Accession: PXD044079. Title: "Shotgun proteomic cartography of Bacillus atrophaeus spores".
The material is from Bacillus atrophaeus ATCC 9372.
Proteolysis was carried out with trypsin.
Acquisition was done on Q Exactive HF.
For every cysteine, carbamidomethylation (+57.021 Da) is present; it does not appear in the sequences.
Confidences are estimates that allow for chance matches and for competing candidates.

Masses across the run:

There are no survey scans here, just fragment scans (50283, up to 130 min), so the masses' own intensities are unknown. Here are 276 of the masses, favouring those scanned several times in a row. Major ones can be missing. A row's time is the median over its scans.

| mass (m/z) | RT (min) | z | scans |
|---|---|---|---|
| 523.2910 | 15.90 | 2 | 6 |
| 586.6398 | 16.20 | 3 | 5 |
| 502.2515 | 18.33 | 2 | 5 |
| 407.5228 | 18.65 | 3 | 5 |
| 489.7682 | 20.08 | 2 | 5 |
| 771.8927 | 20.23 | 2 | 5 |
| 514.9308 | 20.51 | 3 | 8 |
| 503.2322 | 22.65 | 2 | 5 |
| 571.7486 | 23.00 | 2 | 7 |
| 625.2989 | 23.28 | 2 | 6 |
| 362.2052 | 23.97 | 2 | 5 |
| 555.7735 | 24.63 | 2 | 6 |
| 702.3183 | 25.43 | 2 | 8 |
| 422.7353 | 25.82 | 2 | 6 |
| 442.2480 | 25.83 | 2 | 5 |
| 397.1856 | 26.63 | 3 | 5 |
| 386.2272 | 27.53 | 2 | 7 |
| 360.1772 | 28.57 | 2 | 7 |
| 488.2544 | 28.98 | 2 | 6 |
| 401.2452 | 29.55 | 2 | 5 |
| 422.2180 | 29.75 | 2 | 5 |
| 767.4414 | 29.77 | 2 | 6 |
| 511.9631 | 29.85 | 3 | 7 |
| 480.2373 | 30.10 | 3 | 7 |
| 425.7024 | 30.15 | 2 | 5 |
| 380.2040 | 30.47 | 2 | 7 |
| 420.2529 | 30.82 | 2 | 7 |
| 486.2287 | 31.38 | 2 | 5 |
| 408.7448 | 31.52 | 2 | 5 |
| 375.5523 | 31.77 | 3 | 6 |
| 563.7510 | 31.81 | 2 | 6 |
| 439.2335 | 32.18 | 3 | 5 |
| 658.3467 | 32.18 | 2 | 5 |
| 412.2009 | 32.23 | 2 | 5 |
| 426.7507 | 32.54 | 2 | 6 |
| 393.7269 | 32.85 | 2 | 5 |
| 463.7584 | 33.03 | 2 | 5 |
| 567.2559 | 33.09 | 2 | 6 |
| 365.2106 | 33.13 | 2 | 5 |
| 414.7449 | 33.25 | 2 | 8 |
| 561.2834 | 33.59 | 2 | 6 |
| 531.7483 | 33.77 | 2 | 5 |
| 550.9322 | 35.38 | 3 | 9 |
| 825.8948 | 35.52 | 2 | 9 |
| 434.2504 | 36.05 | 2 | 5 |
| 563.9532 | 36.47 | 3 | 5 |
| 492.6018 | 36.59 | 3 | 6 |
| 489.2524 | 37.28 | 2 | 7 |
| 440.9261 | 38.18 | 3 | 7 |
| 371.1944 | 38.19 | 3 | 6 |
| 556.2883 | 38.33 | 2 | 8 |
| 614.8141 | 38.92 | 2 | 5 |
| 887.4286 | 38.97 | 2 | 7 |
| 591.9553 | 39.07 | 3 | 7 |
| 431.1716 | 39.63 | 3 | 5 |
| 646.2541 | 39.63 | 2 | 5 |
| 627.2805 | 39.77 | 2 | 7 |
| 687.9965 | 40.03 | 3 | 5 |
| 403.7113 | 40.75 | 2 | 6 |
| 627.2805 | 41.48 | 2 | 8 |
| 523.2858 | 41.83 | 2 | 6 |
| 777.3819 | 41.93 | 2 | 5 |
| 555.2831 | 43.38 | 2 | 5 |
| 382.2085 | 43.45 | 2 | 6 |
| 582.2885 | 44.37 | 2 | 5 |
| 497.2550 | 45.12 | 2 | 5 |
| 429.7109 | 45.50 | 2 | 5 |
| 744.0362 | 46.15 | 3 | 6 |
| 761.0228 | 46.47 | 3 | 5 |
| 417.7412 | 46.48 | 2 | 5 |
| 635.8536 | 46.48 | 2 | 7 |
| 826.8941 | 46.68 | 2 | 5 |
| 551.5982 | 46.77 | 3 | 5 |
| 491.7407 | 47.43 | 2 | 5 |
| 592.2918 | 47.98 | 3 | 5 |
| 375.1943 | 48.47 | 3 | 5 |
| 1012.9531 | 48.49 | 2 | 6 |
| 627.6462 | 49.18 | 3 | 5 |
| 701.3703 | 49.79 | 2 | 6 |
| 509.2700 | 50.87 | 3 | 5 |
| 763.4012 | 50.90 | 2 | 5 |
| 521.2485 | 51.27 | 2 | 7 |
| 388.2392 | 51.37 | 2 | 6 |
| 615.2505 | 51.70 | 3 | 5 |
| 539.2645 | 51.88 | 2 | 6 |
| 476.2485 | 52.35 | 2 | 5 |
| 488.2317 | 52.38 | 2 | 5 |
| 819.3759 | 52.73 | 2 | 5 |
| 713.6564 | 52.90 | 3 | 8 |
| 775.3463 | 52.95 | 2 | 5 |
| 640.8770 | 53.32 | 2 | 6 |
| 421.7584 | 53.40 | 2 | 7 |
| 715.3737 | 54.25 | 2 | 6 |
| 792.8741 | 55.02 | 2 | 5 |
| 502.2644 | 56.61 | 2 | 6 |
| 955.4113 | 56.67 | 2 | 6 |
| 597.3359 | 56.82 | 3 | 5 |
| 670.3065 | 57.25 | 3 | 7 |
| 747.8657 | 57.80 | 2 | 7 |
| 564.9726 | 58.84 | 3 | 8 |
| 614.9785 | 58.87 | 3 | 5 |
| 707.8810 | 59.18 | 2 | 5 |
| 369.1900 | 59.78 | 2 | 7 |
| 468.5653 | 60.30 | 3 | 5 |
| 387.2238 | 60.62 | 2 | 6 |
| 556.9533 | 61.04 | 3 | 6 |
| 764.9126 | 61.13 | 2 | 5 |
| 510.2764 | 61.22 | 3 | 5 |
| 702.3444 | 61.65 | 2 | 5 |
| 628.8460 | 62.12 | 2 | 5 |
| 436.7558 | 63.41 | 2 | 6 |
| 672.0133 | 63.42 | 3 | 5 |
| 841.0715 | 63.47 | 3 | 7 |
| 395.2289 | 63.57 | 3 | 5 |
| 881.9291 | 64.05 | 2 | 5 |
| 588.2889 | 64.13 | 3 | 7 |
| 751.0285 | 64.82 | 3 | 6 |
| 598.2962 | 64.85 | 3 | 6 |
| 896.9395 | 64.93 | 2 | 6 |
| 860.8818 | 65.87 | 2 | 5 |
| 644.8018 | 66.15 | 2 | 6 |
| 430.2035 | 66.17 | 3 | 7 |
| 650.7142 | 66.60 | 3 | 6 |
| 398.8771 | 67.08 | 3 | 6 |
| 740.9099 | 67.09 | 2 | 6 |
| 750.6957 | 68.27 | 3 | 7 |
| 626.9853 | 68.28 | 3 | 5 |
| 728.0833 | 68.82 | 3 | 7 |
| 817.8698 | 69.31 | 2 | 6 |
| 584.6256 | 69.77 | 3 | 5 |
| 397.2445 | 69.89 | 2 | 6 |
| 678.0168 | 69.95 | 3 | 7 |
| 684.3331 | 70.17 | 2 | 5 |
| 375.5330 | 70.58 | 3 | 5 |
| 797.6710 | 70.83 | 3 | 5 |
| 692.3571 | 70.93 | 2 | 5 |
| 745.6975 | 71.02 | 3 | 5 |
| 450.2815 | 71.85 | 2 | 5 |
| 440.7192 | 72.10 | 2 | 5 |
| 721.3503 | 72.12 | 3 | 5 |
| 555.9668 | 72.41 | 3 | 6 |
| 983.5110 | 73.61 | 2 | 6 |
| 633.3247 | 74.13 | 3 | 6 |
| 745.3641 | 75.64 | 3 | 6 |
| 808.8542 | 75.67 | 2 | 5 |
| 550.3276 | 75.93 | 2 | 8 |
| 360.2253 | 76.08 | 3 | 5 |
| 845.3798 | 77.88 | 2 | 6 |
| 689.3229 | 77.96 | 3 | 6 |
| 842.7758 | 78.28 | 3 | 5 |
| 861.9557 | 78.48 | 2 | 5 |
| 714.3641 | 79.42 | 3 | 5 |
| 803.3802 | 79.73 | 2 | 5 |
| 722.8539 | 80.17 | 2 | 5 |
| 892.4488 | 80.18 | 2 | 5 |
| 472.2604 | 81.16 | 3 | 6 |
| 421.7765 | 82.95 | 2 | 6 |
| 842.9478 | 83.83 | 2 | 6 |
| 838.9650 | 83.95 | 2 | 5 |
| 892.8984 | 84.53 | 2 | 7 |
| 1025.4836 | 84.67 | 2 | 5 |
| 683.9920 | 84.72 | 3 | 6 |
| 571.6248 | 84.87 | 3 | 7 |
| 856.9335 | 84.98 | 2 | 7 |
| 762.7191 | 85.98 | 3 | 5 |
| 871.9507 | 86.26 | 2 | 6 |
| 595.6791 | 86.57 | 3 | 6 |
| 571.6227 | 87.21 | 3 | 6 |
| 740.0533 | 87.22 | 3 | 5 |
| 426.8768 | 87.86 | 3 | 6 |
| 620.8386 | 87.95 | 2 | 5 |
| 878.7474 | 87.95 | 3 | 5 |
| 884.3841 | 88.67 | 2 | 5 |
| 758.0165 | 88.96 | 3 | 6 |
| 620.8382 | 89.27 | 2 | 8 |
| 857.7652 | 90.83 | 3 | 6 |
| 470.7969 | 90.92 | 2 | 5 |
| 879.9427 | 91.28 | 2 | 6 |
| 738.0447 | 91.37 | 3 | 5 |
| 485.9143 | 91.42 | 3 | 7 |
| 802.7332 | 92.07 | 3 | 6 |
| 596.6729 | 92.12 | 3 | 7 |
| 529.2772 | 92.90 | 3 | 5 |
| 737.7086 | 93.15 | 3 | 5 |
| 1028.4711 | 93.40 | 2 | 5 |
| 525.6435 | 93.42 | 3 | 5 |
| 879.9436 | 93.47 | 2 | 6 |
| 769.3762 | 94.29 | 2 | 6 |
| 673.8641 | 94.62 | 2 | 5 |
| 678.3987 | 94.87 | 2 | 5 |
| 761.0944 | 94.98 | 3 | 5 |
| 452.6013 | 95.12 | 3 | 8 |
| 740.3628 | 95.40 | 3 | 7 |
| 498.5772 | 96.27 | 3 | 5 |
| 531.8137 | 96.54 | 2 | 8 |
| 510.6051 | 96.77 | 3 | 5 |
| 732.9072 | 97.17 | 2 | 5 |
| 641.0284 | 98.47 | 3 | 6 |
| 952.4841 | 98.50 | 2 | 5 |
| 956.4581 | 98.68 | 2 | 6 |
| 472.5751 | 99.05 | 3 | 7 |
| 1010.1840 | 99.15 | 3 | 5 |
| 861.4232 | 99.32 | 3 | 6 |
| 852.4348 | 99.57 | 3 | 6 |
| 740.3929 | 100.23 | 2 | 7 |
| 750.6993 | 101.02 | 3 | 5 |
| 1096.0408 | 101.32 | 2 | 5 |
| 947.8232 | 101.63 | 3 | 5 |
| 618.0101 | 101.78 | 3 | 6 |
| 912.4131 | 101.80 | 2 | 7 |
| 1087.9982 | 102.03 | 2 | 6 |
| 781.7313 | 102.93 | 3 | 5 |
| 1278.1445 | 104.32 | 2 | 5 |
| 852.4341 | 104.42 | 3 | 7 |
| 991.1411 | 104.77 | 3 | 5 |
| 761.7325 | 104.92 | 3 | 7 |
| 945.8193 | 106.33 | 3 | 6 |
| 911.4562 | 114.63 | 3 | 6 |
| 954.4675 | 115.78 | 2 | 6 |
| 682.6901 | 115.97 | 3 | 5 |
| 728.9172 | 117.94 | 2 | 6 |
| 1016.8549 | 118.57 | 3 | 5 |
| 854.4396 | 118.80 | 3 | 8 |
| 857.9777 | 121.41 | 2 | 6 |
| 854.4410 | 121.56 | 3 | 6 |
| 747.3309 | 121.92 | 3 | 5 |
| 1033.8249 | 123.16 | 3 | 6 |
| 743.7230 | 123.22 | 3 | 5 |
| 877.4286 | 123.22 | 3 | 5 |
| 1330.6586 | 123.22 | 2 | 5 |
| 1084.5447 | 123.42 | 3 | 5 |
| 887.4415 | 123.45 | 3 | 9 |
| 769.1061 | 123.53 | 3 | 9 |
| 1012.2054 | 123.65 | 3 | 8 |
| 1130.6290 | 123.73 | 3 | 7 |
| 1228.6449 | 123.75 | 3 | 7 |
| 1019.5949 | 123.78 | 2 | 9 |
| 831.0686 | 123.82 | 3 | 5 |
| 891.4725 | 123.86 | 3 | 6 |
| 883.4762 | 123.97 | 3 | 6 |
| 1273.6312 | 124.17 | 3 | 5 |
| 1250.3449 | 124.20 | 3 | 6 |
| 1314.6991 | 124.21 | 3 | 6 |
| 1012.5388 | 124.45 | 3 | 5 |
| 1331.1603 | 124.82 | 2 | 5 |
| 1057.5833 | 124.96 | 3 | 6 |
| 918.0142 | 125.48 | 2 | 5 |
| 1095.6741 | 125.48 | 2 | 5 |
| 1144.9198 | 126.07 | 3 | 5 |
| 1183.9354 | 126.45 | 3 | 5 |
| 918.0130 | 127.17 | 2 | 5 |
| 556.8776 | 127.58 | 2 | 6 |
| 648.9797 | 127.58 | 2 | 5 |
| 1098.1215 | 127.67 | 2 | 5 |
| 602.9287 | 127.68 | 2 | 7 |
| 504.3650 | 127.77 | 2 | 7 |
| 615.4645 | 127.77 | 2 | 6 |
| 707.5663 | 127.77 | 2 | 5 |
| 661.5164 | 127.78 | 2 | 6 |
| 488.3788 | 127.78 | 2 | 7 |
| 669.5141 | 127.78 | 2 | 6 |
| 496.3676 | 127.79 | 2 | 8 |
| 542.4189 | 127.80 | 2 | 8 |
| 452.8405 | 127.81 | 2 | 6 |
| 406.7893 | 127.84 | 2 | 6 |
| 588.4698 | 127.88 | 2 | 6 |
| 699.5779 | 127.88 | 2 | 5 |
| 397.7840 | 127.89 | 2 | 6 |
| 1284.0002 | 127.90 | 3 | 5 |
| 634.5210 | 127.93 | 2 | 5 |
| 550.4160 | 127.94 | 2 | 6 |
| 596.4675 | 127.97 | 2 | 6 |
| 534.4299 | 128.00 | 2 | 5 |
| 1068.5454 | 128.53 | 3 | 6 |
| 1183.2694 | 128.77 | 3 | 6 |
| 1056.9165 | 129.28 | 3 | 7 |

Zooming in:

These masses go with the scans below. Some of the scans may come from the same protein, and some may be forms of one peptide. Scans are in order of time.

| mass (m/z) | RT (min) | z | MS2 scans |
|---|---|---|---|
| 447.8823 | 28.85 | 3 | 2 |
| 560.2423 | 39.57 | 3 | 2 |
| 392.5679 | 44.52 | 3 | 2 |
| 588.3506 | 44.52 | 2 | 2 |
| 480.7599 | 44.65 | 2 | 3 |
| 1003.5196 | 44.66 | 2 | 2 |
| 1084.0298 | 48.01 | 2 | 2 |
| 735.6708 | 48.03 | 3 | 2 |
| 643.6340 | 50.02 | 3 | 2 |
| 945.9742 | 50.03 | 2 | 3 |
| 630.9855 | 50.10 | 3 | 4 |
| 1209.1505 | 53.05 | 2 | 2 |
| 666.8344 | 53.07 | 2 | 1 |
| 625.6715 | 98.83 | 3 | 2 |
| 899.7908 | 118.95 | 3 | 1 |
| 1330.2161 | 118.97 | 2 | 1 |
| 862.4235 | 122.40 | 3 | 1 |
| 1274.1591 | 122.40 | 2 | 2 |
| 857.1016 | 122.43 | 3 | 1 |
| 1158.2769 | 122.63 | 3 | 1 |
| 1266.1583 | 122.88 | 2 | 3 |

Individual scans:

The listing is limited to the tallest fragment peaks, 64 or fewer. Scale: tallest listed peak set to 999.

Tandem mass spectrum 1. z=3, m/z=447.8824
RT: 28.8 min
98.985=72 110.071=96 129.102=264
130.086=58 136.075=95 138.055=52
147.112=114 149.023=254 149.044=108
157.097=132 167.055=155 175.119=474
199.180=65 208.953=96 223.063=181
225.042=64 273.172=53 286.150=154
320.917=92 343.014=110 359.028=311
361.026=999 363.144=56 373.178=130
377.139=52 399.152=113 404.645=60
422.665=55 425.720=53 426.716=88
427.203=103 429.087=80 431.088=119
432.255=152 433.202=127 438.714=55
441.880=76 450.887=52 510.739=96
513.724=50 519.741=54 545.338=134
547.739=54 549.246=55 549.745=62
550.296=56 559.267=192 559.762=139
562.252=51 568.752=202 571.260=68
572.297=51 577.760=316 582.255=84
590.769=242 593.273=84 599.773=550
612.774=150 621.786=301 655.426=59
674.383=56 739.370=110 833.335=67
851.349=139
Assignments: 175.119 is y1, 432.255 is y3, 545.338 is y4, 273.172 is y4^2+, 674.383 is y5, 593.273 is y10^2+, 621.786 is y11^2+, 157.097 is b2, 519.741 is b10^2+, 286.150 is y2-H2O, 513.724 is y8-NH3^2+, 549.246 is y9-NH3^2+, 612.774 is y11-H2O^2+, 510.739 is b10-H2O^2+, 129.102 is a2, 441.880 is precursor-H2O^3+, 549.745 is y9-NH3^2+ 13C
Call: VGAATETELKER with a calcium ion in place of two protons (+37.947 Da); the site is not settled
Assignment confidence: 0.90

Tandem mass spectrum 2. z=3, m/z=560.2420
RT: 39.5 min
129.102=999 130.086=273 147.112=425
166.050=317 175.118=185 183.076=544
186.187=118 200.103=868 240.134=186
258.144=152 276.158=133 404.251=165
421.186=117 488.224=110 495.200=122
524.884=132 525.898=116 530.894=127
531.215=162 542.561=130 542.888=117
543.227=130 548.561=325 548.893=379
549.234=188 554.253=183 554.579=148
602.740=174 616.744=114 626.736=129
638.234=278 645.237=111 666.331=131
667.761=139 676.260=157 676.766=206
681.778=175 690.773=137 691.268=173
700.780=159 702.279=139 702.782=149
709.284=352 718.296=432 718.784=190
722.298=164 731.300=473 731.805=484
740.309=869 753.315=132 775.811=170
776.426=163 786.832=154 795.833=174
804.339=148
Assignments: 147.112 is y1, 276.158 is y2, 404.251 is y3, 690.773 is y11^2+, 740.309 is y12^2+, 804.339 is y13^2+, 200.103 is b2, 702.279 is b12^2+, 129.102 is y1-H2O, 130.086 is y1-NH3, 258.144 is y2-H2O, 681.778 is y11-H2O^2+, 731.300 is y12-H2O^2+, 731.805 is y12-NH3^2+, 795.833 is y13-NH3^2+, 183.076 is b2-NH3, 691.268 is y11^2+ 13C, 702.782 is b12^2+ 13C
Call: AQVEETTSEFDKEK with a calcium ion in place of two protons (+37.947 Da) (unlocalised)
Assignment confidence: 0.40
Next best: another sequence or form [0.60]

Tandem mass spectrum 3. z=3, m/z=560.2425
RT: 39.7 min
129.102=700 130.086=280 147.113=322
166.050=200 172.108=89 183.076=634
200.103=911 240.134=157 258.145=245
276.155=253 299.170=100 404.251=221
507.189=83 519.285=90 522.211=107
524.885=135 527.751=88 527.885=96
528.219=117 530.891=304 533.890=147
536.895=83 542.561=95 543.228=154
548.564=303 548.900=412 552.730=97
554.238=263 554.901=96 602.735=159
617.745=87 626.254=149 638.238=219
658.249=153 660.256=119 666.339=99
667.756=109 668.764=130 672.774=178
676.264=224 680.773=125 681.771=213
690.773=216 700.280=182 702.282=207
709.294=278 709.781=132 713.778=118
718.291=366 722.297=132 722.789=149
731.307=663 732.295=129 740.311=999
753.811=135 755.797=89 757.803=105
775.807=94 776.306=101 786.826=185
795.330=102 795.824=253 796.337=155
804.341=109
Assignments: 147.113 is y1, 276.155 is y2, 404.251 is y3, 666.339 is y5, 626.254 is y10^2+, 690.773 is y11^2+, 740.311 is y12^2+, 804.341 is y13^2+, 200.103 is b2, 299.170 is b3, 702.282 is b12^2+, 129.102 is y1-H2O, 130.086 is y1-NH3, 258.145 is y2-H2O, 617.745 is y10-NH3^2+, 681.771 is y11-H2O^2+, 731.307 is y12-H2O^2+, 795.330 is y13-H2O^2+, 795.824 is y13-NH3^2+, 183.076 is b2-NH3, 757.803 is b13-H2O^2+, 172.108 is a2, 554.238 is precursor-H2O^3+
Call: AQVEETTSEFDKEK with a calcium ion in place of two protons (+37.947 Da) (unlocalised)
Assignment confidence: 0.90

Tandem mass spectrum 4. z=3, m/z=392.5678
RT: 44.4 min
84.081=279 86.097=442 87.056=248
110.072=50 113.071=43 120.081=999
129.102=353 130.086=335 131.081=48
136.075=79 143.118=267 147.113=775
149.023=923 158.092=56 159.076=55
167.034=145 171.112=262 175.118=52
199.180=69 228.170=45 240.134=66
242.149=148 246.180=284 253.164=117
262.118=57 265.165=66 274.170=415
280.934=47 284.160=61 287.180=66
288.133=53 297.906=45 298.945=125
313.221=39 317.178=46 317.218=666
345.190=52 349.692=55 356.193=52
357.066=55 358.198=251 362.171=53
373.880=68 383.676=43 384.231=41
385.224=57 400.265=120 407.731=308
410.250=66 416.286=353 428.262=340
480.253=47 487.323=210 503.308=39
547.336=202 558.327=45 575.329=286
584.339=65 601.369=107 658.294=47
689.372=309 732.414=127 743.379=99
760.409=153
Assignments: 147.113 is y1, 246.180 is y2, 317.218 is y3, 416.286 is y4, 487.323 is y5, 601.369 is y6, 428.262 is b4, 575.329 is b5, 689.372 is b6, 345.190 is b6^2+, 760.409 is b7, 129.102 is y1-H2O, 130.086 is y1-NH3, 228.170 is y2-H2O, 584.339 is y6-NH3, 253.164 is b2-NH3, 410.250 is b4-H2O, 743.379 is b7-NH3, 400.265 is a4, 547.336 is a5, 732.414 is a7, 131.081 is int. GT-CO, 143.118 is int. AV-CO, 159.076 is int. GT, 171.112 is int. AV, 242.149 is int. AVA, 262.118 is int. FN, 356.193 is int. NAVA, 84.081 is Imm-K-NH3, 86.097 is Imm-L/I, 87.056 is Imm-N, 120.081 is Imm-F
Call: LRGTFNAVAVK
Assignment confidence: 0.99

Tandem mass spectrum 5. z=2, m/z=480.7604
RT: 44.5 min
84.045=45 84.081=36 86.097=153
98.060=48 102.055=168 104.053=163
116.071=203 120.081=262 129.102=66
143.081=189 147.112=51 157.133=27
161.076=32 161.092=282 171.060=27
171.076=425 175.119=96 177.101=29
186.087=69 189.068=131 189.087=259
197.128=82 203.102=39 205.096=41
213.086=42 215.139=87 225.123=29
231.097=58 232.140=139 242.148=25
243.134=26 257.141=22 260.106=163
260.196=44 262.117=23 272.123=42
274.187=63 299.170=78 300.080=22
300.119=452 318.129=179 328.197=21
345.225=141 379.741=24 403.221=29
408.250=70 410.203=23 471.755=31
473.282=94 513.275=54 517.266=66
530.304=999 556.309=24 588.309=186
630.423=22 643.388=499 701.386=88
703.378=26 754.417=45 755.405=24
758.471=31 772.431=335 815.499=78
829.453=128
Assignments: 175.119 is y1, 232.140 is y2, 345.225 is y3, 473.282 is y4, 530.304 is y5, 643.388 is y6, 772.431 is y7, 189.087 is b2, 318.129 is b3, 328.197 is y3-NH3, 513.275 is y5-NH3, 257.141 is y5-NH3^2+, 754.417 is y7-H2O, 755.405 is y7-NH3, 171.076 is b2-H2O, 300.119 is b3-H2O, 161.092 is a2, 471.755 is precursor-H2O^2+, 186.087 is int. GQ, 203.102 is int. TE-CO, 213.086 is int. TE-H2O, 215.139 is int. EI-CO, 225.123 is int. EI-H2O, 231.097 is int. TE, 242.148 is int. QL, 243.134 is int. EI, 299.170 is int. IGQ, 84.045 is Imm-E-H2O, 86.097 is Imm-L/I, 102.055 is Imm-E
Call: STEIGQLGR
Assignment confidence: 0.99

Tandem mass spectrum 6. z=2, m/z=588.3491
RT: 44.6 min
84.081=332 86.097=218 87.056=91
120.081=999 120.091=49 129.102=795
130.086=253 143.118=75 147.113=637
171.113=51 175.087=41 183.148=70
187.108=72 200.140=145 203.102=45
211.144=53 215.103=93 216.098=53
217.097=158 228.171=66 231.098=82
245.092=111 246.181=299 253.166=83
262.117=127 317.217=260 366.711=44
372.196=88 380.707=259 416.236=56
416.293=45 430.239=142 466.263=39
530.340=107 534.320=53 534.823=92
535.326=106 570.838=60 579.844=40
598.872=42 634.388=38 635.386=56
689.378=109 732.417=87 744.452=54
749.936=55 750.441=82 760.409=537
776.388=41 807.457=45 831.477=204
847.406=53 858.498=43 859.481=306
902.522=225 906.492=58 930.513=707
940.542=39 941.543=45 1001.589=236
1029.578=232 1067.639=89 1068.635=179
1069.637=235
Same neutral mass as scan 4, at another charge and at about the same time. Shared peaks include scan 4's b6, b7, y1, y2, y3 and y4.
Assignments: 147.113 is y1, 246.181 is y2, 317.217 is y3, 416.293 is y4, 906.492 is y9, 689.378 is b6, 760.409 is b7, 380.707 is b7^2+, 859.481 is b8, 430.239 is b8^2+, 930.513 is b9, 1029.578 is b10, 129.102 is y1-H2O, 130.086 is y1-NH3, 228.171 is y2-H2O, 831.477 is y8-H2O, 416.236 is y8-H2O^2+, 253.166 is b2-NH3, 372.196 is b7-NH3^2+, 732.417 is a7, 902.522 is a9, 1001.589 is a10, 579.844 is precursor-NH3^2+, 143.118 is int. AV-CO, 171.113 is int. AV, 262.117 is int. FN, 84.081 is Imm-K-NH3, 86.097 is Imm-L/I, 87.056 is Imm-N, 120.081 is Imm-F
Call: LRGTFNAVAVK
Assignment confidence: 0.99

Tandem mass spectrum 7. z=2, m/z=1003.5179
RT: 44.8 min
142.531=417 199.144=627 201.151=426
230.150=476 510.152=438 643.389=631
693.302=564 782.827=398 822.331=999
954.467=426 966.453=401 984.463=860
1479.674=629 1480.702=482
Assignments: 693.302 is y7, 1479.674 is y14, 199.144 is b2
Call: VVVTKENTTIVEGSGETDK
Assignment confidence: 0.60
Next best: another sequence or form [0.40]

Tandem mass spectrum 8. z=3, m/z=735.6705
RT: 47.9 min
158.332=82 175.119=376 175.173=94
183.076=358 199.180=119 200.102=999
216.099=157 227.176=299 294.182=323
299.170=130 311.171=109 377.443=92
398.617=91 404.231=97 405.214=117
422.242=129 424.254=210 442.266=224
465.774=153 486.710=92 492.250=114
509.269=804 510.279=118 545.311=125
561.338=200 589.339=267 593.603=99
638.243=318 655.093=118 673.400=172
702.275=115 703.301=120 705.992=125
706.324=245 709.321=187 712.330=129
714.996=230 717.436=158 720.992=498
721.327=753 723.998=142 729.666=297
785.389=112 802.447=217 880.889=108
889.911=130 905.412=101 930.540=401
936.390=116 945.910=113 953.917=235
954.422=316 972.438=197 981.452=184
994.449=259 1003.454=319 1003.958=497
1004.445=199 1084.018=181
Assignments: 175.119 is y1, 545.311 is y4, 673.400 is y5, 802.447 is y6, 930.540 is y7, 465.774 is y7^2+, 953.917 is y15^2+, 1003.454 is y16^2+, 200.102 is b2, 299.170 is b3, 702.275 is b12^2+, 994.449 is y16-H2O^2+, 183.076 is b2-NH3, 729.666 is precursor-H2O^3+, 954.422 is y15^2+ 13C, 1003.958 is y16^2+ 13C
Call: AQVEETTSEFDKEKLQER and a calcium ion in place of two protons (+37.947 Da), position not fixed by the fragments
Assignment confidence: 0.40
Next best: another sequence or form [0.60]

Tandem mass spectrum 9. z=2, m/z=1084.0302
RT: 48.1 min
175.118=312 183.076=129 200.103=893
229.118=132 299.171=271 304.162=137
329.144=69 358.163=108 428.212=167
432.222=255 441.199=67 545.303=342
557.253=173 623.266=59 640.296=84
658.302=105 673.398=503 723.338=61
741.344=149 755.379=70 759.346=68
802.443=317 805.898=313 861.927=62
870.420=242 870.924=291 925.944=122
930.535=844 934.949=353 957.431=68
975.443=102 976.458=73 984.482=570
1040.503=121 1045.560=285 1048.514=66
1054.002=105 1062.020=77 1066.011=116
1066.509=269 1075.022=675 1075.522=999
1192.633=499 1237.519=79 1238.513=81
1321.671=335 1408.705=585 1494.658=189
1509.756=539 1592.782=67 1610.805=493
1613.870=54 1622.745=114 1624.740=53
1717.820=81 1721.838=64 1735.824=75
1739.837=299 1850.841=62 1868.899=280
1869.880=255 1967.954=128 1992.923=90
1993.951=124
Relative to scan 3, this peptide measures about 488.34 Da heavier. The peaks in common include scan 3's b2 and b3. Moved by the same mass, divided by the ion's charge: scan 3's y10^2+ to 870.420 (y14^2+ here), y11^2+ to 934.949 (y15^2+ here), y12^2+ to 984.482 (y16^2+ here), y13^2+ to 1048.514 (y17^2+ here).
Assignments: 175.118 is y1, 304.162 is y2, 432.222 is y3, 545.303 is y4, 673.398 is y5, 802.443 is y6, 930.535 is y7, 1045.560 is y8, 1192.633 is y9, 1321.671 is y10, 1408.705 is y11, 1509.756 is y12, 755.379 is y12^2+, 1610.805 is y13, 805.898 is y13^2+, 1739.837 is y14, 870.420 is y14^2+, 1868.899 is y15, 934.949 is y15^2+, 1967.954 is y16, 984.482 is y16^2+, 1048.514 is y17^2+, 200.103 is b2, 299.171 is b3, 428.212 is b4, 557.253 is b5, 658.302 is b6, 759.346 is b7, 1237.519 is b11, 1494.658 is b13, 1622.745 is b14, 1735.824 is b15, 1992.923 is b17, 1592.782 is y13-H2O, 1721.838 is y14-H2O, 925.944 is y15-H2O^2+, 183.076 is b2-NH3, 640.296 is b6-H2O, 741.344 is b7-H2O, 957.431 is b9-H2O, 1717.820 is b15-H2O, 1075.022 is precursor-H2O^2+, 1075.522 is precursor-NH3^2+, 229.118 is int. VE, 870.924 is y14^2+ 13C, 1238.513 is b11 13C
Call: AQVEETTSEFDKEKLQER
Assignment confidence: 0.99

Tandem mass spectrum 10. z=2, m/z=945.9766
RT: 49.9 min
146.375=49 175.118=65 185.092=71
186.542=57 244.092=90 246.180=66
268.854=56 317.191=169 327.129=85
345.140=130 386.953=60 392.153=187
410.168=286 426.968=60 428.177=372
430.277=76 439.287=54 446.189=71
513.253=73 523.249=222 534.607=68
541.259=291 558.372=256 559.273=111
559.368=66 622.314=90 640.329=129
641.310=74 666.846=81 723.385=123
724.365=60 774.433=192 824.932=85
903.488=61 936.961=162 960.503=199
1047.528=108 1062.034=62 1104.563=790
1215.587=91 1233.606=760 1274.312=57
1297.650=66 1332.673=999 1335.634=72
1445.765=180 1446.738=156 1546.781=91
Assignments: 175.118 is y1, 317.191 is y3, 430.277 is y4, 558.372 is y5, 774.433 is y7, 903.488 is y8, 960.503 is y9, 1047.528 is y10, 1104.563 is y11, 1233.606 is y12, 1332.673 is y13, 666.846 is y13^2+, 1445.765 is y14, 723.385 is y14^2+, 1546.781 is y15, 244.092 is b2, 345.140 is b3, 446.189 is b4, 559.273 is b5, 1215.587 is y12-H2O, 327.129 is b3-H2O, 428.177 is b4-H2O, 541.259 is b5-H2O, 640.329 is b6-H2O, 641.310 is b6-NH3, 936.961 is precursor-H2O^2+
Call: ENTTIVEGSGETDKIAAR
Assignment confidence: 0.99

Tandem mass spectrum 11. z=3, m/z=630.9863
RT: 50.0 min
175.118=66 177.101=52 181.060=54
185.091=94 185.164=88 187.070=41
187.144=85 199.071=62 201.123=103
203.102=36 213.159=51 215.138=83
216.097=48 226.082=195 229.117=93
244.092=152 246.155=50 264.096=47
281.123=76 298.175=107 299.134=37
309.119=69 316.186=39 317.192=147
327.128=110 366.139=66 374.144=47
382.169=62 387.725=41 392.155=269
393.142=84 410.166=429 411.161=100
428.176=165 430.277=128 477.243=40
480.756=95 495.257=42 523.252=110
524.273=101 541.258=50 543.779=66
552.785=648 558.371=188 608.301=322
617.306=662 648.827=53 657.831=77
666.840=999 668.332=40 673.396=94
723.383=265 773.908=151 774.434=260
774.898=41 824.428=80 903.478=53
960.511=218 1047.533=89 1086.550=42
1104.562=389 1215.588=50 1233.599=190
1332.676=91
The same neutral mass as scan 10, in a different charge state and at about the same time. Recurring here: that scan's y8, y9, y10, y11, y12, y13, y13^2+ and y14^2+.
Assignments: 175.118 is y1, 246.155 is y2, 317.192 is y3, 430.277 is y4, 558.371 is y5, 673.396 is y6, 387.725 is y7^2+, 903.478 is y8, 960.511 is y9, 480.756 is y9^2+, 1047.533 is y10, 524.273 is y10^2+, 1104.562 is y11, 552.785 is y11^2+, 1233.599 is y12, 617.306 is y12^2+, 1332.676 is y13, 666.840 is y13^2+, 723.383 is y14^2+, 773.908 is y15^2+, 824.428 is y16^2+, 244.092 is b2, 1086.550 is y11-H2O, 543.779 is y11-H2O^2+, 1215.588 is y12-H2O, 608.301 is y12-H2O^2+, 657.831 is y13-H2O^2+, 226.082 is b2-H2O, 327.128 is b3-H2O, 428.176 is b4-H2O, 541.258 is b5-H2O, 216.097 is a2, 185.091 is int. TT-H2O, 185.164 is int. IV-CO, 187.070 is int. EG, 187.144 is int. TI-CO, 201.123 is int. VE-CO, 203.102 is int. TT, 213.159 is int. IV, 215.138 is int. TI, 229.117 is int. VE, 298.175 is int. TTI-H2O, 316.186 is int. TTI
Call: ENTTIVEGSGETDKIAAR
Assignment confidence: 0.99

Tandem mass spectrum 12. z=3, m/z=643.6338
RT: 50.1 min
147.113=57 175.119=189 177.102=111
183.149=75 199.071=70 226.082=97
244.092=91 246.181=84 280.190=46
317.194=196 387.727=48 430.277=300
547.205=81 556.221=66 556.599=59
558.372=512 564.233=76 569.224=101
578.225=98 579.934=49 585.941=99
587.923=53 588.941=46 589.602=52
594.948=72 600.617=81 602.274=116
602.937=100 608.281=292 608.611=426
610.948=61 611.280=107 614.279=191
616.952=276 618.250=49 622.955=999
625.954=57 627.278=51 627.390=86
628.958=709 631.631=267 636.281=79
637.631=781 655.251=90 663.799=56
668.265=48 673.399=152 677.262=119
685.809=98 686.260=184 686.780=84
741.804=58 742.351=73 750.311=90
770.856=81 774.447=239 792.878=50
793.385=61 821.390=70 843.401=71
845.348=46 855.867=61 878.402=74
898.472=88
Against scan 10, this peptide measures about 37.94 Da heavier. Shared peaks include that scan's b2, y1, y3, y4, y5 and y7. Moved by the same mass, divided by the ion's charge: scan 10's y13^2+ to 685.809, y14^2+ to 742.351.
Assignments: 175.119 is y1, 317.194 is y3, 430.277 is y4, 558.372 is y5, 673.399 is y6, 774.447 is y7, 387.727 is y7^2+, 636.281 is y12^2+, 685.809 is y13^2+, 742.351 is y14^2+, 792.878 is y15^2+, 843.401 is y16^2+, 600.617 is y17^3+, 244.092 is b2, 750.311 is b14^2+, 627.278 is y12-H2O^2+, 226.082 is b2-H2O, 741.804 is b14-NH3^2+, 637.631 is precursor-H2O^3+, 793.385 is y15^2+ 13C
Call: ENTTIVEGSGETDKIAAR plus a calcium ion in place of two protons (+37.947 Da), site not determined
Assignment confidence: 0.90

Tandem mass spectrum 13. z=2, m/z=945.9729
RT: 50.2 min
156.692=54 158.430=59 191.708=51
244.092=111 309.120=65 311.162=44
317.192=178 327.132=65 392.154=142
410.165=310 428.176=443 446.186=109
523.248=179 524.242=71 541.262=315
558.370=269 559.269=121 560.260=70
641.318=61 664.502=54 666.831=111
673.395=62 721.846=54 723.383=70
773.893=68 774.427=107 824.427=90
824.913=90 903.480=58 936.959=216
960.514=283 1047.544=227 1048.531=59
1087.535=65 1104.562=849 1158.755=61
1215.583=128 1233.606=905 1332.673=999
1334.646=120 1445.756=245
Same neutral mass as scan 11, in a different charge state and at about the same time. The peaks in common include scan 11's y10, y11, y12, y13, y13^2+, y14^2+, y15^2+ and y16^2+.
Assignments: 317.192 is y3, 558.370 is y5, 673.395 is y6, 903.480 is y8, 960.514 is y9, 1047.544 is y10, 1104.562 is y11, 1233.606 is y12, 1332.673 is y13, 666.831 is y13^2+, 1445.756 is y14, 723.383 is y14^2+, 773.893 is y15^2+, 824.427 is y16^2+, 244.092 is b2, 446.186 is b4, 559.269 is b5, 1087.535 is y11-NH3, 1215.583 is y12-H2O, 327.132 is b3-H2O, 428.176 is b4-H2O, 541.262 is b5-H2O, 641.318 is b6-NH3, 936.959 is precursor-H2O^2+
Call: ENTTIVEGSGETDKIAAR
Assignment confidence: 0.99

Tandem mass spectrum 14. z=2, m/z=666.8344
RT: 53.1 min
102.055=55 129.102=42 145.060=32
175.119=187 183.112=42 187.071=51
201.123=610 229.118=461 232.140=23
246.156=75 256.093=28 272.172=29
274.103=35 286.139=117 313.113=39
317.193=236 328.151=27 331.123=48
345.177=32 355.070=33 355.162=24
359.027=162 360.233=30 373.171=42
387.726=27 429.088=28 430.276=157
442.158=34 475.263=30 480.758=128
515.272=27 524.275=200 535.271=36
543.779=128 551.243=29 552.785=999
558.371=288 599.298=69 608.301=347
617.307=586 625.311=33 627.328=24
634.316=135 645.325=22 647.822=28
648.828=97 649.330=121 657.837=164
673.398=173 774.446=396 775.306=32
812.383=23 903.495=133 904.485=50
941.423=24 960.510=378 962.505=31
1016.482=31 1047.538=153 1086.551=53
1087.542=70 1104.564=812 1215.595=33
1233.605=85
Against scan 13, this peptide measures about 558.28 Da lighter. Recurring here: that scan's y3, y5, y6, y8, y9, y10, y11 and y12.
Assignments: 175.119 is y1, 246.156 is y2, 317.193 is y3, 430.276 is y4, 558.371 is y5, 673.398 is y6, 774.446 is y7, 387.726 is y7^2+, 903.495 is y8, 960.510 is y9, 480.758 is y9^2+, 1047.538 is y10, 524.275 is y10^2+, 1104.564 is y11, 552.785 is y11^2+, 1233.605 is y12, 617.307 is y12^2+, 229.118 is b2, 286.139 is b3, 373.171 is b4, 775.306 is b8, 1016.482 is b10, 515.272 is y10-H2O^2+, 1086.551 is y11-H2O, 543.779 is y11-H2O^2+, 1215.595 is y12-H2O, 608.301 is y12-H2O^2+, 355.162 is b4-H2O, 201.123 is a2, 345.177 is a4, 657.837 is precursor-H2O^2+, 145.060 is int. GS, 187.071 is int. EG, 256.093 is int. EGS-H2O, 274.103 is int. EGS, 331.123 is int. EGSG, 102.055 is Imm-E
Call: VEGSGETDKIAAR
Assignment confidence: 0.90

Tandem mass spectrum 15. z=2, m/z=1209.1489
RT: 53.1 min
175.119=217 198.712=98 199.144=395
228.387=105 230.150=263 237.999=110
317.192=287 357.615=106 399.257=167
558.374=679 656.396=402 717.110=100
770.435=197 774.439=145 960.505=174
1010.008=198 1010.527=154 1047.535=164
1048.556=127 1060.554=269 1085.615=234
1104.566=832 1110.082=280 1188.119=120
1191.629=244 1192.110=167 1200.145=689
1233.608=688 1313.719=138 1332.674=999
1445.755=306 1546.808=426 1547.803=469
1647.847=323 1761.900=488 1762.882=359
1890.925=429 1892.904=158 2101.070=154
Compared with scan 10, this peptide measures about 526.34 Da heavier. The peaks in common include that scan's y7, y9, y10, y11, y12, y13, y14 and y15. Moved by the same mass: that scan's b2 to 770.435 (b7 here), b5 to 1085.615 (b10 here).
Assignments: 175.119 is y1, 317.192 is y3, 558.374 is y5, 774.439 is y7, 960.505 is y9, 1047.535 is y10, 1104.566 is y11, 1233.608 is y12, 1332.674 is y13, 1445.755 is y14, 1546.808 is y15, 1647.847 is y16, 1761.900 is y17, 1890.925 is y18, 1010.008 is y19^2+, 1060.554 is y20^2+, 1110.082 is y21^2+, 199.144 is b2, 399.257 is b4, 656.396 is b6, 770.435 is b7, 1085.615 is b10, 1313.719 is b12, 2101.070 is b20, 1200.145 is precursor-H2O^2+, 230.150 is int. TK, 1547.803 is y15 13C
Call: VVVTKENTTIVEGSGETDKIAAR
Assignment confidence: 0.99

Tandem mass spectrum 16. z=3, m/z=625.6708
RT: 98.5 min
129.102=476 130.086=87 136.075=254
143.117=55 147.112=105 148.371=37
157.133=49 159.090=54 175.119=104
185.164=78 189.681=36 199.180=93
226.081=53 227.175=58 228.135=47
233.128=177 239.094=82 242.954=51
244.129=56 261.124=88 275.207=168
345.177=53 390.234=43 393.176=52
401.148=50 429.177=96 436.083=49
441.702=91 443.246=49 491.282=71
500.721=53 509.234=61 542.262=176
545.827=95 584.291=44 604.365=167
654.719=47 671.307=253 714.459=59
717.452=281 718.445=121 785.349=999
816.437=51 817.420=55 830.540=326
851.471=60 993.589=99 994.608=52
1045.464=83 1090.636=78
Assignments: 147.112 is y1, 275.207 is y2, 390.234 is y3, 491.282 is y4, 604.365 is y5, 717.452 is y6, 830.540 is y7, 993.589 is y8, 1090.636 is y9, 545.827 is y9^2+, 429.177 is b4, 542.262 is b5, 671.307 is b6, 785.349 is b7, 1045.464 is b9, 129.102 is y1-H2O, 130.086 is y1-NH3, 199.180 is int. IL-CO, 227.175 is int. IL, 233.128 is int. PY-CO, 244.129 is int. DK, 261.124 is int. PY, 345.177 is int. TDK, 443.246 is int. LITD, 136.075 is Imm-Y
Call: M[Oxidation]E[Dehydrated]AVLENPYILITDKK
Assignment confidence: 0.80
Next best: M[Oxidation]EAVLE[Dehydrated]NPYILITDKK [0.05]; another sequence or form [0.15]

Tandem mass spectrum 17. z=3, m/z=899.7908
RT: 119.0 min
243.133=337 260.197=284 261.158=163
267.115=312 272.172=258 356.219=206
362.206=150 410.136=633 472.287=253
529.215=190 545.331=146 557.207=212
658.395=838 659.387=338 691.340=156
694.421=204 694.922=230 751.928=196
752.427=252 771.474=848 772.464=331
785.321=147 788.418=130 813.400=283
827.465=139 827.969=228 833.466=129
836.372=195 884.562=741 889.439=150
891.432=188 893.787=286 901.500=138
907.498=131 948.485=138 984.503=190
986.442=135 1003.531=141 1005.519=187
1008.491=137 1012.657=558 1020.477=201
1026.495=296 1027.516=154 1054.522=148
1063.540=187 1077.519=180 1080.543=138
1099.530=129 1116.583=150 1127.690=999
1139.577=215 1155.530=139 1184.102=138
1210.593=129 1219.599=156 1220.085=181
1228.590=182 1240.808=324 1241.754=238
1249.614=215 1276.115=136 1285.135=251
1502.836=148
Assignments: 260.197 is y2, 545.331 is y5, 1003.531 is y9, 1005.519 is y19^2+, 1184.102 is y22^2+, 1249.614 is y23^2+, 1285.135 is y24^2+, 1020.477 is b19^2+, 1219.599 is b23^2+, 1276.115 is b24^2+, 1054.522 is y20-NH3^2+, 889.439 is b17-H2O^2+, 1210.593 is b23-H2O^2+, 893.787 is precursor-H2O^3+
Call: KAMLEDISVLTGGEVITEDLGLDLK plus a calcium ion in place of two protons (+37.947 Da), site not determined
Assignment confidence: 0.30
Next best: another sequence or form [0.70]

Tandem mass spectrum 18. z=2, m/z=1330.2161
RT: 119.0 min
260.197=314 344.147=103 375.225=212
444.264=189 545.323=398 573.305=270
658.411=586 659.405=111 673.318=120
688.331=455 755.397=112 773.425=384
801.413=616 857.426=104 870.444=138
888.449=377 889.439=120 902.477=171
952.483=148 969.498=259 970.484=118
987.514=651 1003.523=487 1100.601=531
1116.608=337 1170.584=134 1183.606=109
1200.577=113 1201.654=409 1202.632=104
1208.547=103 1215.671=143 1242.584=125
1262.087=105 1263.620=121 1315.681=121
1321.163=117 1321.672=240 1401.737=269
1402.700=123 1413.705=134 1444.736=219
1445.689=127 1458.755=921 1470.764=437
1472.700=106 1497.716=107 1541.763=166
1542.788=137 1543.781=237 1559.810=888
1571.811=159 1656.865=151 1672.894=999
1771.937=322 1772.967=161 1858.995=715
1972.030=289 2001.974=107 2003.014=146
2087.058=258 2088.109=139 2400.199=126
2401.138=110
Assignments: 260.197 is y2, 375.225 is y3, 545.323 is y5, 658.411 is y6, 773.425 is y7, 902.477 is y8, 1003.523 is y9, 1116.608 is y10, 1215.671 is y11, 1401.737 is y13, 1458.755 is y14, 1559.810 is y15, 1672.894 is y16, 1771.937 is y17, 1858.995 is y18, 444.264 is b4, 573.305 is b5, 688.331 is b6, 801.413 is b7, 888.449 is b8, 987.514 is b9, 1100.601 is b10, 1201.654 is b11, 1315.681 is b13, 1444.736 is b14, 1543.781 is b15, 1656.865 is b16, 2001.974 is b19, 2400.199 is b23, 1542.788 is y15-NH3, 870.444 is b8-H2O, 969.498 is b9-H2O, 970.484 is b9-NH3, 1321.672 is precursor-NH3^2+
Call: KAMLEDISVLTGGEVITEDLGLDLK
Assignment confidence: 0.99

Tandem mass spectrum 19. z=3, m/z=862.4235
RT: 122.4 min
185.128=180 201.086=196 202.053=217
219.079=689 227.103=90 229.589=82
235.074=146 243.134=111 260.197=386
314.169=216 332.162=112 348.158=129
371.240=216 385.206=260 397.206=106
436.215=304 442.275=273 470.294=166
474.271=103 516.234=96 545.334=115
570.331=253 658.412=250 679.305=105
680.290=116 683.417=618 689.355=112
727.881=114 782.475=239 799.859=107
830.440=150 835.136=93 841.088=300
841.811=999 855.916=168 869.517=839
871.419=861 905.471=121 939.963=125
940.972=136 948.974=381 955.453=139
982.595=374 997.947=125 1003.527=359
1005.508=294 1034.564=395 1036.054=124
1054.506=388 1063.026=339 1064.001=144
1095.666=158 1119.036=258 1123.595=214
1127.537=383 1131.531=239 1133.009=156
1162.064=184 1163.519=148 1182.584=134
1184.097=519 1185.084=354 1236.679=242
Assignments: 260.197 is y2, 545.334 is y5, 658.412 is y6, 1003.527 is y9, 855.916 is y16^2+, 905.471 is y17^2+, 948.974 is y18^2+, 1005.508 is y19^2+, 1063.026 is y20^2+, 1127.537 is y21^2+, 1184.097 is y22^2+, 219.079 is b2, 332.162 is b3, 470.294 is y4-H2O, 939.963 is y18-H2O^2+, 1054.506 is y20-NH3^2+, 1119.036 is y21-NH3^2+, 397.206 is b4-CH4SO, 841.088 is precursor-CH4SO^3+
Call: AM[Oxidation]LEDISVLTGGEVITEDLGLDLK + a calcium ion in place of two protons (+37.947 Da) (site open)
Assignment confidence: 0.40
Next best: another sequence or form [0.60]

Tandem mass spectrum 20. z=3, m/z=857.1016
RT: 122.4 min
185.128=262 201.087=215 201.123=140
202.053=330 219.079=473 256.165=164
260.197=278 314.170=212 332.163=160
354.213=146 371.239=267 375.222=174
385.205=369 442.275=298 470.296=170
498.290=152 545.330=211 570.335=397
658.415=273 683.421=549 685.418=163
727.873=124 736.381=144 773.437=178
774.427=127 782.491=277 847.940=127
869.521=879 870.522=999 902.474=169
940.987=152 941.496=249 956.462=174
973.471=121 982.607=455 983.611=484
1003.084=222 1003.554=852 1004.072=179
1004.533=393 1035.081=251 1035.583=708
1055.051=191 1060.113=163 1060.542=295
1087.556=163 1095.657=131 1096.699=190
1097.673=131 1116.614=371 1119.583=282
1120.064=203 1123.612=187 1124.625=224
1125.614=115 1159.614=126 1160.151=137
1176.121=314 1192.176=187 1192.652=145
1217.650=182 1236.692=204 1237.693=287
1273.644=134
Against scan 18, this peptide measures about 90.13 Da lighter. Recurring here: that scan's y2, y3, y5, y6, y7, y8 and y10.
Assignments: 260.197 is y2, 375.222 is y3, 545.330 is y5, 658.415 is y6, 773.437 is y7, 902.474 is y8, 1116.614 is y10, 847.940 is y16^2+, 940.987 is y18^2+, 1055.051 is y20^2+, 1119.583 is y21^2+, 1176.121 is y22^2+, 219.079 is b2, 332.163 is b3, 470.296 is y4-H2O, 941.496 is y18^2+ 13C
Call: AM[Oxidation]LEDISVLTGGEVITEDLGLDLK with a sodium ion in place of a proton (+21.982 Da); the site is not settled
Assignment confidence: 0.90

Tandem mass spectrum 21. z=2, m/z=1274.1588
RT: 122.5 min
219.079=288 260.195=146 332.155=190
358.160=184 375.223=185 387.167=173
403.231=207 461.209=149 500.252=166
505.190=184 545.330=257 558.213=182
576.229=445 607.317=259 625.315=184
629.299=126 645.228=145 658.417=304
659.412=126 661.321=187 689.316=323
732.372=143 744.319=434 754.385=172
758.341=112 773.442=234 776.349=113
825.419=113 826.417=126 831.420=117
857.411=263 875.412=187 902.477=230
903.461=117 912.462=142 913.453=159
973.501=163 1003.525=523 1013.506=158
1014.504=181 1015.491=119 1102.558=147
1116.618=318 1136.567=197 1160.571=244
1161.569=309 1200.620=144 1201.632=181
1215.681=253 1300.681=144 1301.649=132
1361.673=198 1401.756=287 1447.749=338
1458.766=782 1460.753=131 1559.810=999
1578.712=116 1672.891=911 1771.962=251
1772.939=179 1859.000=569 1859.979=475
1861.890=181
Against scan 20, this peptide measures about 21.98 Da lighter. Shared peaks include that scan's b2, y2, y3, y5, y6, y7, y8 and y10.
Assignments: 260.195 is y2, 375.223 is y3, 545.330 is y5, 658.417 is y6, 773.442 is y7, 902.477 is y8, 1003.525 is y9, 1116.618 is y10, 1215.681 is y11, 1401.756 is y13, 1458.766 is y14, 1559.810 is y15, 1672.891 is y16, 1771.962 is y17, 1859.000 is y18, 219.079 is b2, 461.209 is b4, 576.229 is b5, 689.316 is b6, 776.349 is b7, 875.412 is b8, 558.213 is b5-H2O, 625.315 is b6-CH4SO, 758.341 is b7-H2O, 857.411 is b8-H2O, 661.321 is a6, 358.160 is int. LED
Call: AM[Oxidation]LEDISVLTGGEVITEDLGLDLK
Assignment confidence: 0.99
Further peaks fit a co-eluting peptide: VIAEMGGKDTVVVDEDADVELAAQSIFTSAFGFAGQK/3 at m/z 1272.63, with 403.231 is y4, 607.317 is y6, 754.385 is y7, 825.419 is y8, 912.462 is y9, 1013.506 is y10, 1160.571 is y11, 1200.620 is b12

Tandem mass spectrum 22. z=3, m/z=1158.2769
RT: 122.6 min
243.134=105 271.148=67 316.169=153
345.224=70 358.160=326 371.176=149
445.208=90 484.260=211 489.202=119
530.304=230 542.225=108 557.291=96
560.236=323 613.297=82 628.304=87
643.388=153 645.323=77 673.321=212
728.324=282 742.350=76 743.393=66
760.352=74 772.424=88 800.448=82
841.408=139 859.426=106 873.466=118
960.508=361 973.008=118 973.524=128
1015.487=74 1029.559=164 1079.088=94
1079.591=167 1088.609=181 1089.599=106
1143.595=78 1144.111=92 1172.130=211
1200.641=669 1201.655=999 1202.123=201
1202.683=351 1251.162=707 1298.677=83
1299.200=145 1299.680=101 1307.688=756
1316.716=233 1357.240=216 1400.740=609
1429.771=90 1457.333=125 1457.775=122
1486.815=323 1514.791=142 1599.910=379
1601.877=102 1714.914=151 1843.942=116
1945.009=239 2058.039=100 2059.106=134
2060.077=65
Relative to scan 5, this peptide measures about 2512.30 Da heavier. Recurring here: scan 5's y3, y5, y6 and y7.
Assignments: 345.224 is y3, 530.304 is y5, 643.388 is y6, 772.424 is y7, 873.466 is y8, 960.508 is y9, 1088.609 is y10, 1316.716 is y12, 1486.815 is y14, 1599.910 is y15, 800.448 is y15^2+, 1714.914 is y16, 1843.942 is y17, 1945.009 is y18, 973.008 is y18^2+, 1029.559 is y19^2+, 1079.088 is y20^2+, 1143.595 is y21^2+, 1172.130 is y22^2+, 1200.641 is y23^2+, 1251.162 is y24^2+, 1307.688 is y25^2+, 1357.240 is y26^2+, 1400.740 is y27^2+, 1514.791 is y29^2+, 316.169 is b3, 445.208 is b4, 560.236 is b5, 673.321 is b6, 760.352 is b7, 859.426 is b8, 1299.680 is y12-NH3, 1298.677 is y25-H2O^2+, 1299.200 is y25-NH3^2+, 542.225 is b5-H2O, 742.350 is b7-H2O, 841.408 is b8-H2O, 645.323 is a6, 243.134 is int. LE, 358.160 is int. LED, 489.202 is int. MLED, 1079.591 is y20^2+ 13C
Call: AMLEDISVLTGGEVITEDLGLDLKSTEIGQLGR
Assignment confidence: 0.99

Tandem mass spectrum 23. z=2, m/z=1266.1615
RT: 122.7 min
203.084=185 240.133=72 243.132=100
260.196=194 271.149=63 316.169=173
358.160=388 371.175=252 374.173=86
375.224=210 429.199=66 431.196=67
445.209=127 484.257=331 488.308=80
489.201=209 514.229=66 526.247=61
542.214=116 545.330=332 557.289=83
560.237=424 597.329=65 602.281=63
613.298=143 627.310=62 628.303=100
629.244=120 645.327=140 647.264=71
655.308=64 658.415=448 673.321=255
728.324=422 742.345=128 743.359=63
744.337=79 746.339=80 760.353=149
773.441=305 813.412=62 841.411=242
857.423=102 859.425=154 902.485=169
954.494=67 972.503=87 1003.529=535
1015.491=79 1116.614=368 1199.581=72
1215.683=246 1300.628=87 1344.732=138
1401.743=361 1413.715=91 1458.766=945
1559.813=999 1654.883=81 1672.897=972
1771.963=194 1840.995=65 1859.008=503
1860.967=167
Compared with scan 21, the neutral mass is about 15.99 Da lighter. Recurring here: that scan's y10, y11, y13, y14, y15, y16, y17 and y18. Shifted by that mass: that scan's b2 to 203.084, b4 to 445.209, b5 to 560.237, b6 to 673.321, b7 to 760.353.
Assignments: 260.196 is y2, 375.224 is y3, 488.308 is y4, 545.330 is y5, 658.415 is y6, 773.441 is y7, 902.485 is y8, 1003.529 is y9, 1116.614 is y10, 1215.683 is y11, 1344.732 is y12, 1401.743 is y13, 1458.766 is y14, 1559.813 is y15, 1672.897 is y16, 1771.963 is y17, 1859.008 is y18, 203.084 is b2, 316.169 is b3, 445.209 is b4, 560.237 is b5, 673.321 is b6, 760.353 is b7, 859.425 is b8, 972.503 is b9, 1654.883 is y16-H2O, 1840.995 is y18-H2O, 655.308 is b6-H2O, 742.345 is b7-H2O, 841.411 is b8-H2O, 954.494 is b9-H2O, 645.327 is a6, 243.132 is int. LE, 358.160 is int. LED, 374.173 is int. MLE, 489.201 is int. MLED
Call: AMLEDISVLTGGEVITEDLGLDLK
Assignment confidence: 0.99

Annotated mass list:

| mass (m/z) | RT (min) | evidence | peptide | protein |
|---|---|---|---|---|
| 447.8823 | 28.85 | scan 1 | VGAATETELKER plus a calcium ion in place of two protons (+37.947 Da), site not determined | groEL |
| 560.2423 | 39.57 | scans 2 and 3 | AQVEETTSEFDKEK, carrying a calcium ion in place of two protons (+37.947 Da) at an undetermined site | groEL |
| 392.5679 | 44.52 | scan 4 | LRGTFNAVAVK | groEL |
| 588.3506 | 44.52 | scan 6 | LRGTFNAVAVK | groEL |
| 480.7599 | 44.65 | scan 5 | STEIGQLGR | groEL |
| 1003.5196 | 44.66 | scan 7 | VVVTKENTTIVEGSGETDK (uncertain) | groEL, if the peptide is right |
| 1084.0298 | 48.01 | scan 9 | AQVEETTSEFDKEKLQER | groEL |
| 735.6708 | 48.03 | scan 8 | AQVEETTSEFDKEKLQER, carrying a calcium ion in place of two protons (+37.947 Da) at an undetermined site (only a guess) | groEL, if the peptide is right |
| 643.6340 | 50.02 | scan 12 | ENTTIVEGSGETDKIAAR plus a calcium ion in place of two protons (+37.947 Da), site not determined | groEL |
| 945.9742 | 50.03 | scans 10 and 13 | ENTTIVEGSGETDKIAAR | groEL |
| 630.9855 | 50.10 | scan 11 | ENTTIVEGSGETDKIAAR | groEL |
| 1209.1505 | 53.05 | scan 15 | VVVTKENTTIVEGSGETDKIAAR | groEL |
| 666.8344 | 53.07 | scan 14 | VEGSGETDKIAAR | groEL |
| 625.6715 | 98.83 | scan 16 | M[Oxidation]E[Dehydrated]AVLENPYILITDKK (site uncertain) | groEL |
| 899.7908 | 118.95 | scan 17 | KAMLEDISVLTGGEVITEDLGLDLK with a calcium ion in place of two protons (+37.947 Da); the site is not settled (only a guess) | groEL, if the peptide is right |
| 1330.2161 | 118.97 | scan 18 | KAMLEDISVLTGGEVITEDLGLDLK | groEL |
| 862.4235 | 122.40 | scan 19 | AM[Oxidation]LEDISVLTGGEVITEDLGLDLK with a calcium ion in place of two protons (+37.947 Da) (unlocalised) (only a guess) | groEL, if the peptide is right |
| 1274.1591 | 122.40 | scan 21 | AM[Oxidation]LEDISVLTGGEVITEDLGLDLK | groEL |
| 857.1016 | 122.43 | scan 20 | AM[Oxidation]LEDISVLTGGEVITEDLGLDLK plus a sodium ion in place of a proton (+21.982 Da), site not determined | groEL |
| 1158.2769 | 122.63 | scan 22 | AMLEDISVLTGGEVITEDLGLDLKSTEIGQLGR | groEL |
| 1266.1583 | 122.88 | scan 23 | AMLEDISVLTGGEVITEDLGLDLK | groEL |

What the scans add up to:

- Scans 1, 3, 4, 5, 6, 9, 10, 11, 12, 13, 14, 15, 16, 18, 20, 21, 22 and 23: 12 peptides of Chaperonin GroEL (groEL, A0ABM5LTA9). These scans cover residues 209-224, 265-275, 284-317, 321-343, 349-366 and 379-390 of its 544 residues. Scans 2, 7, 8, 17 and 19 may belong here too.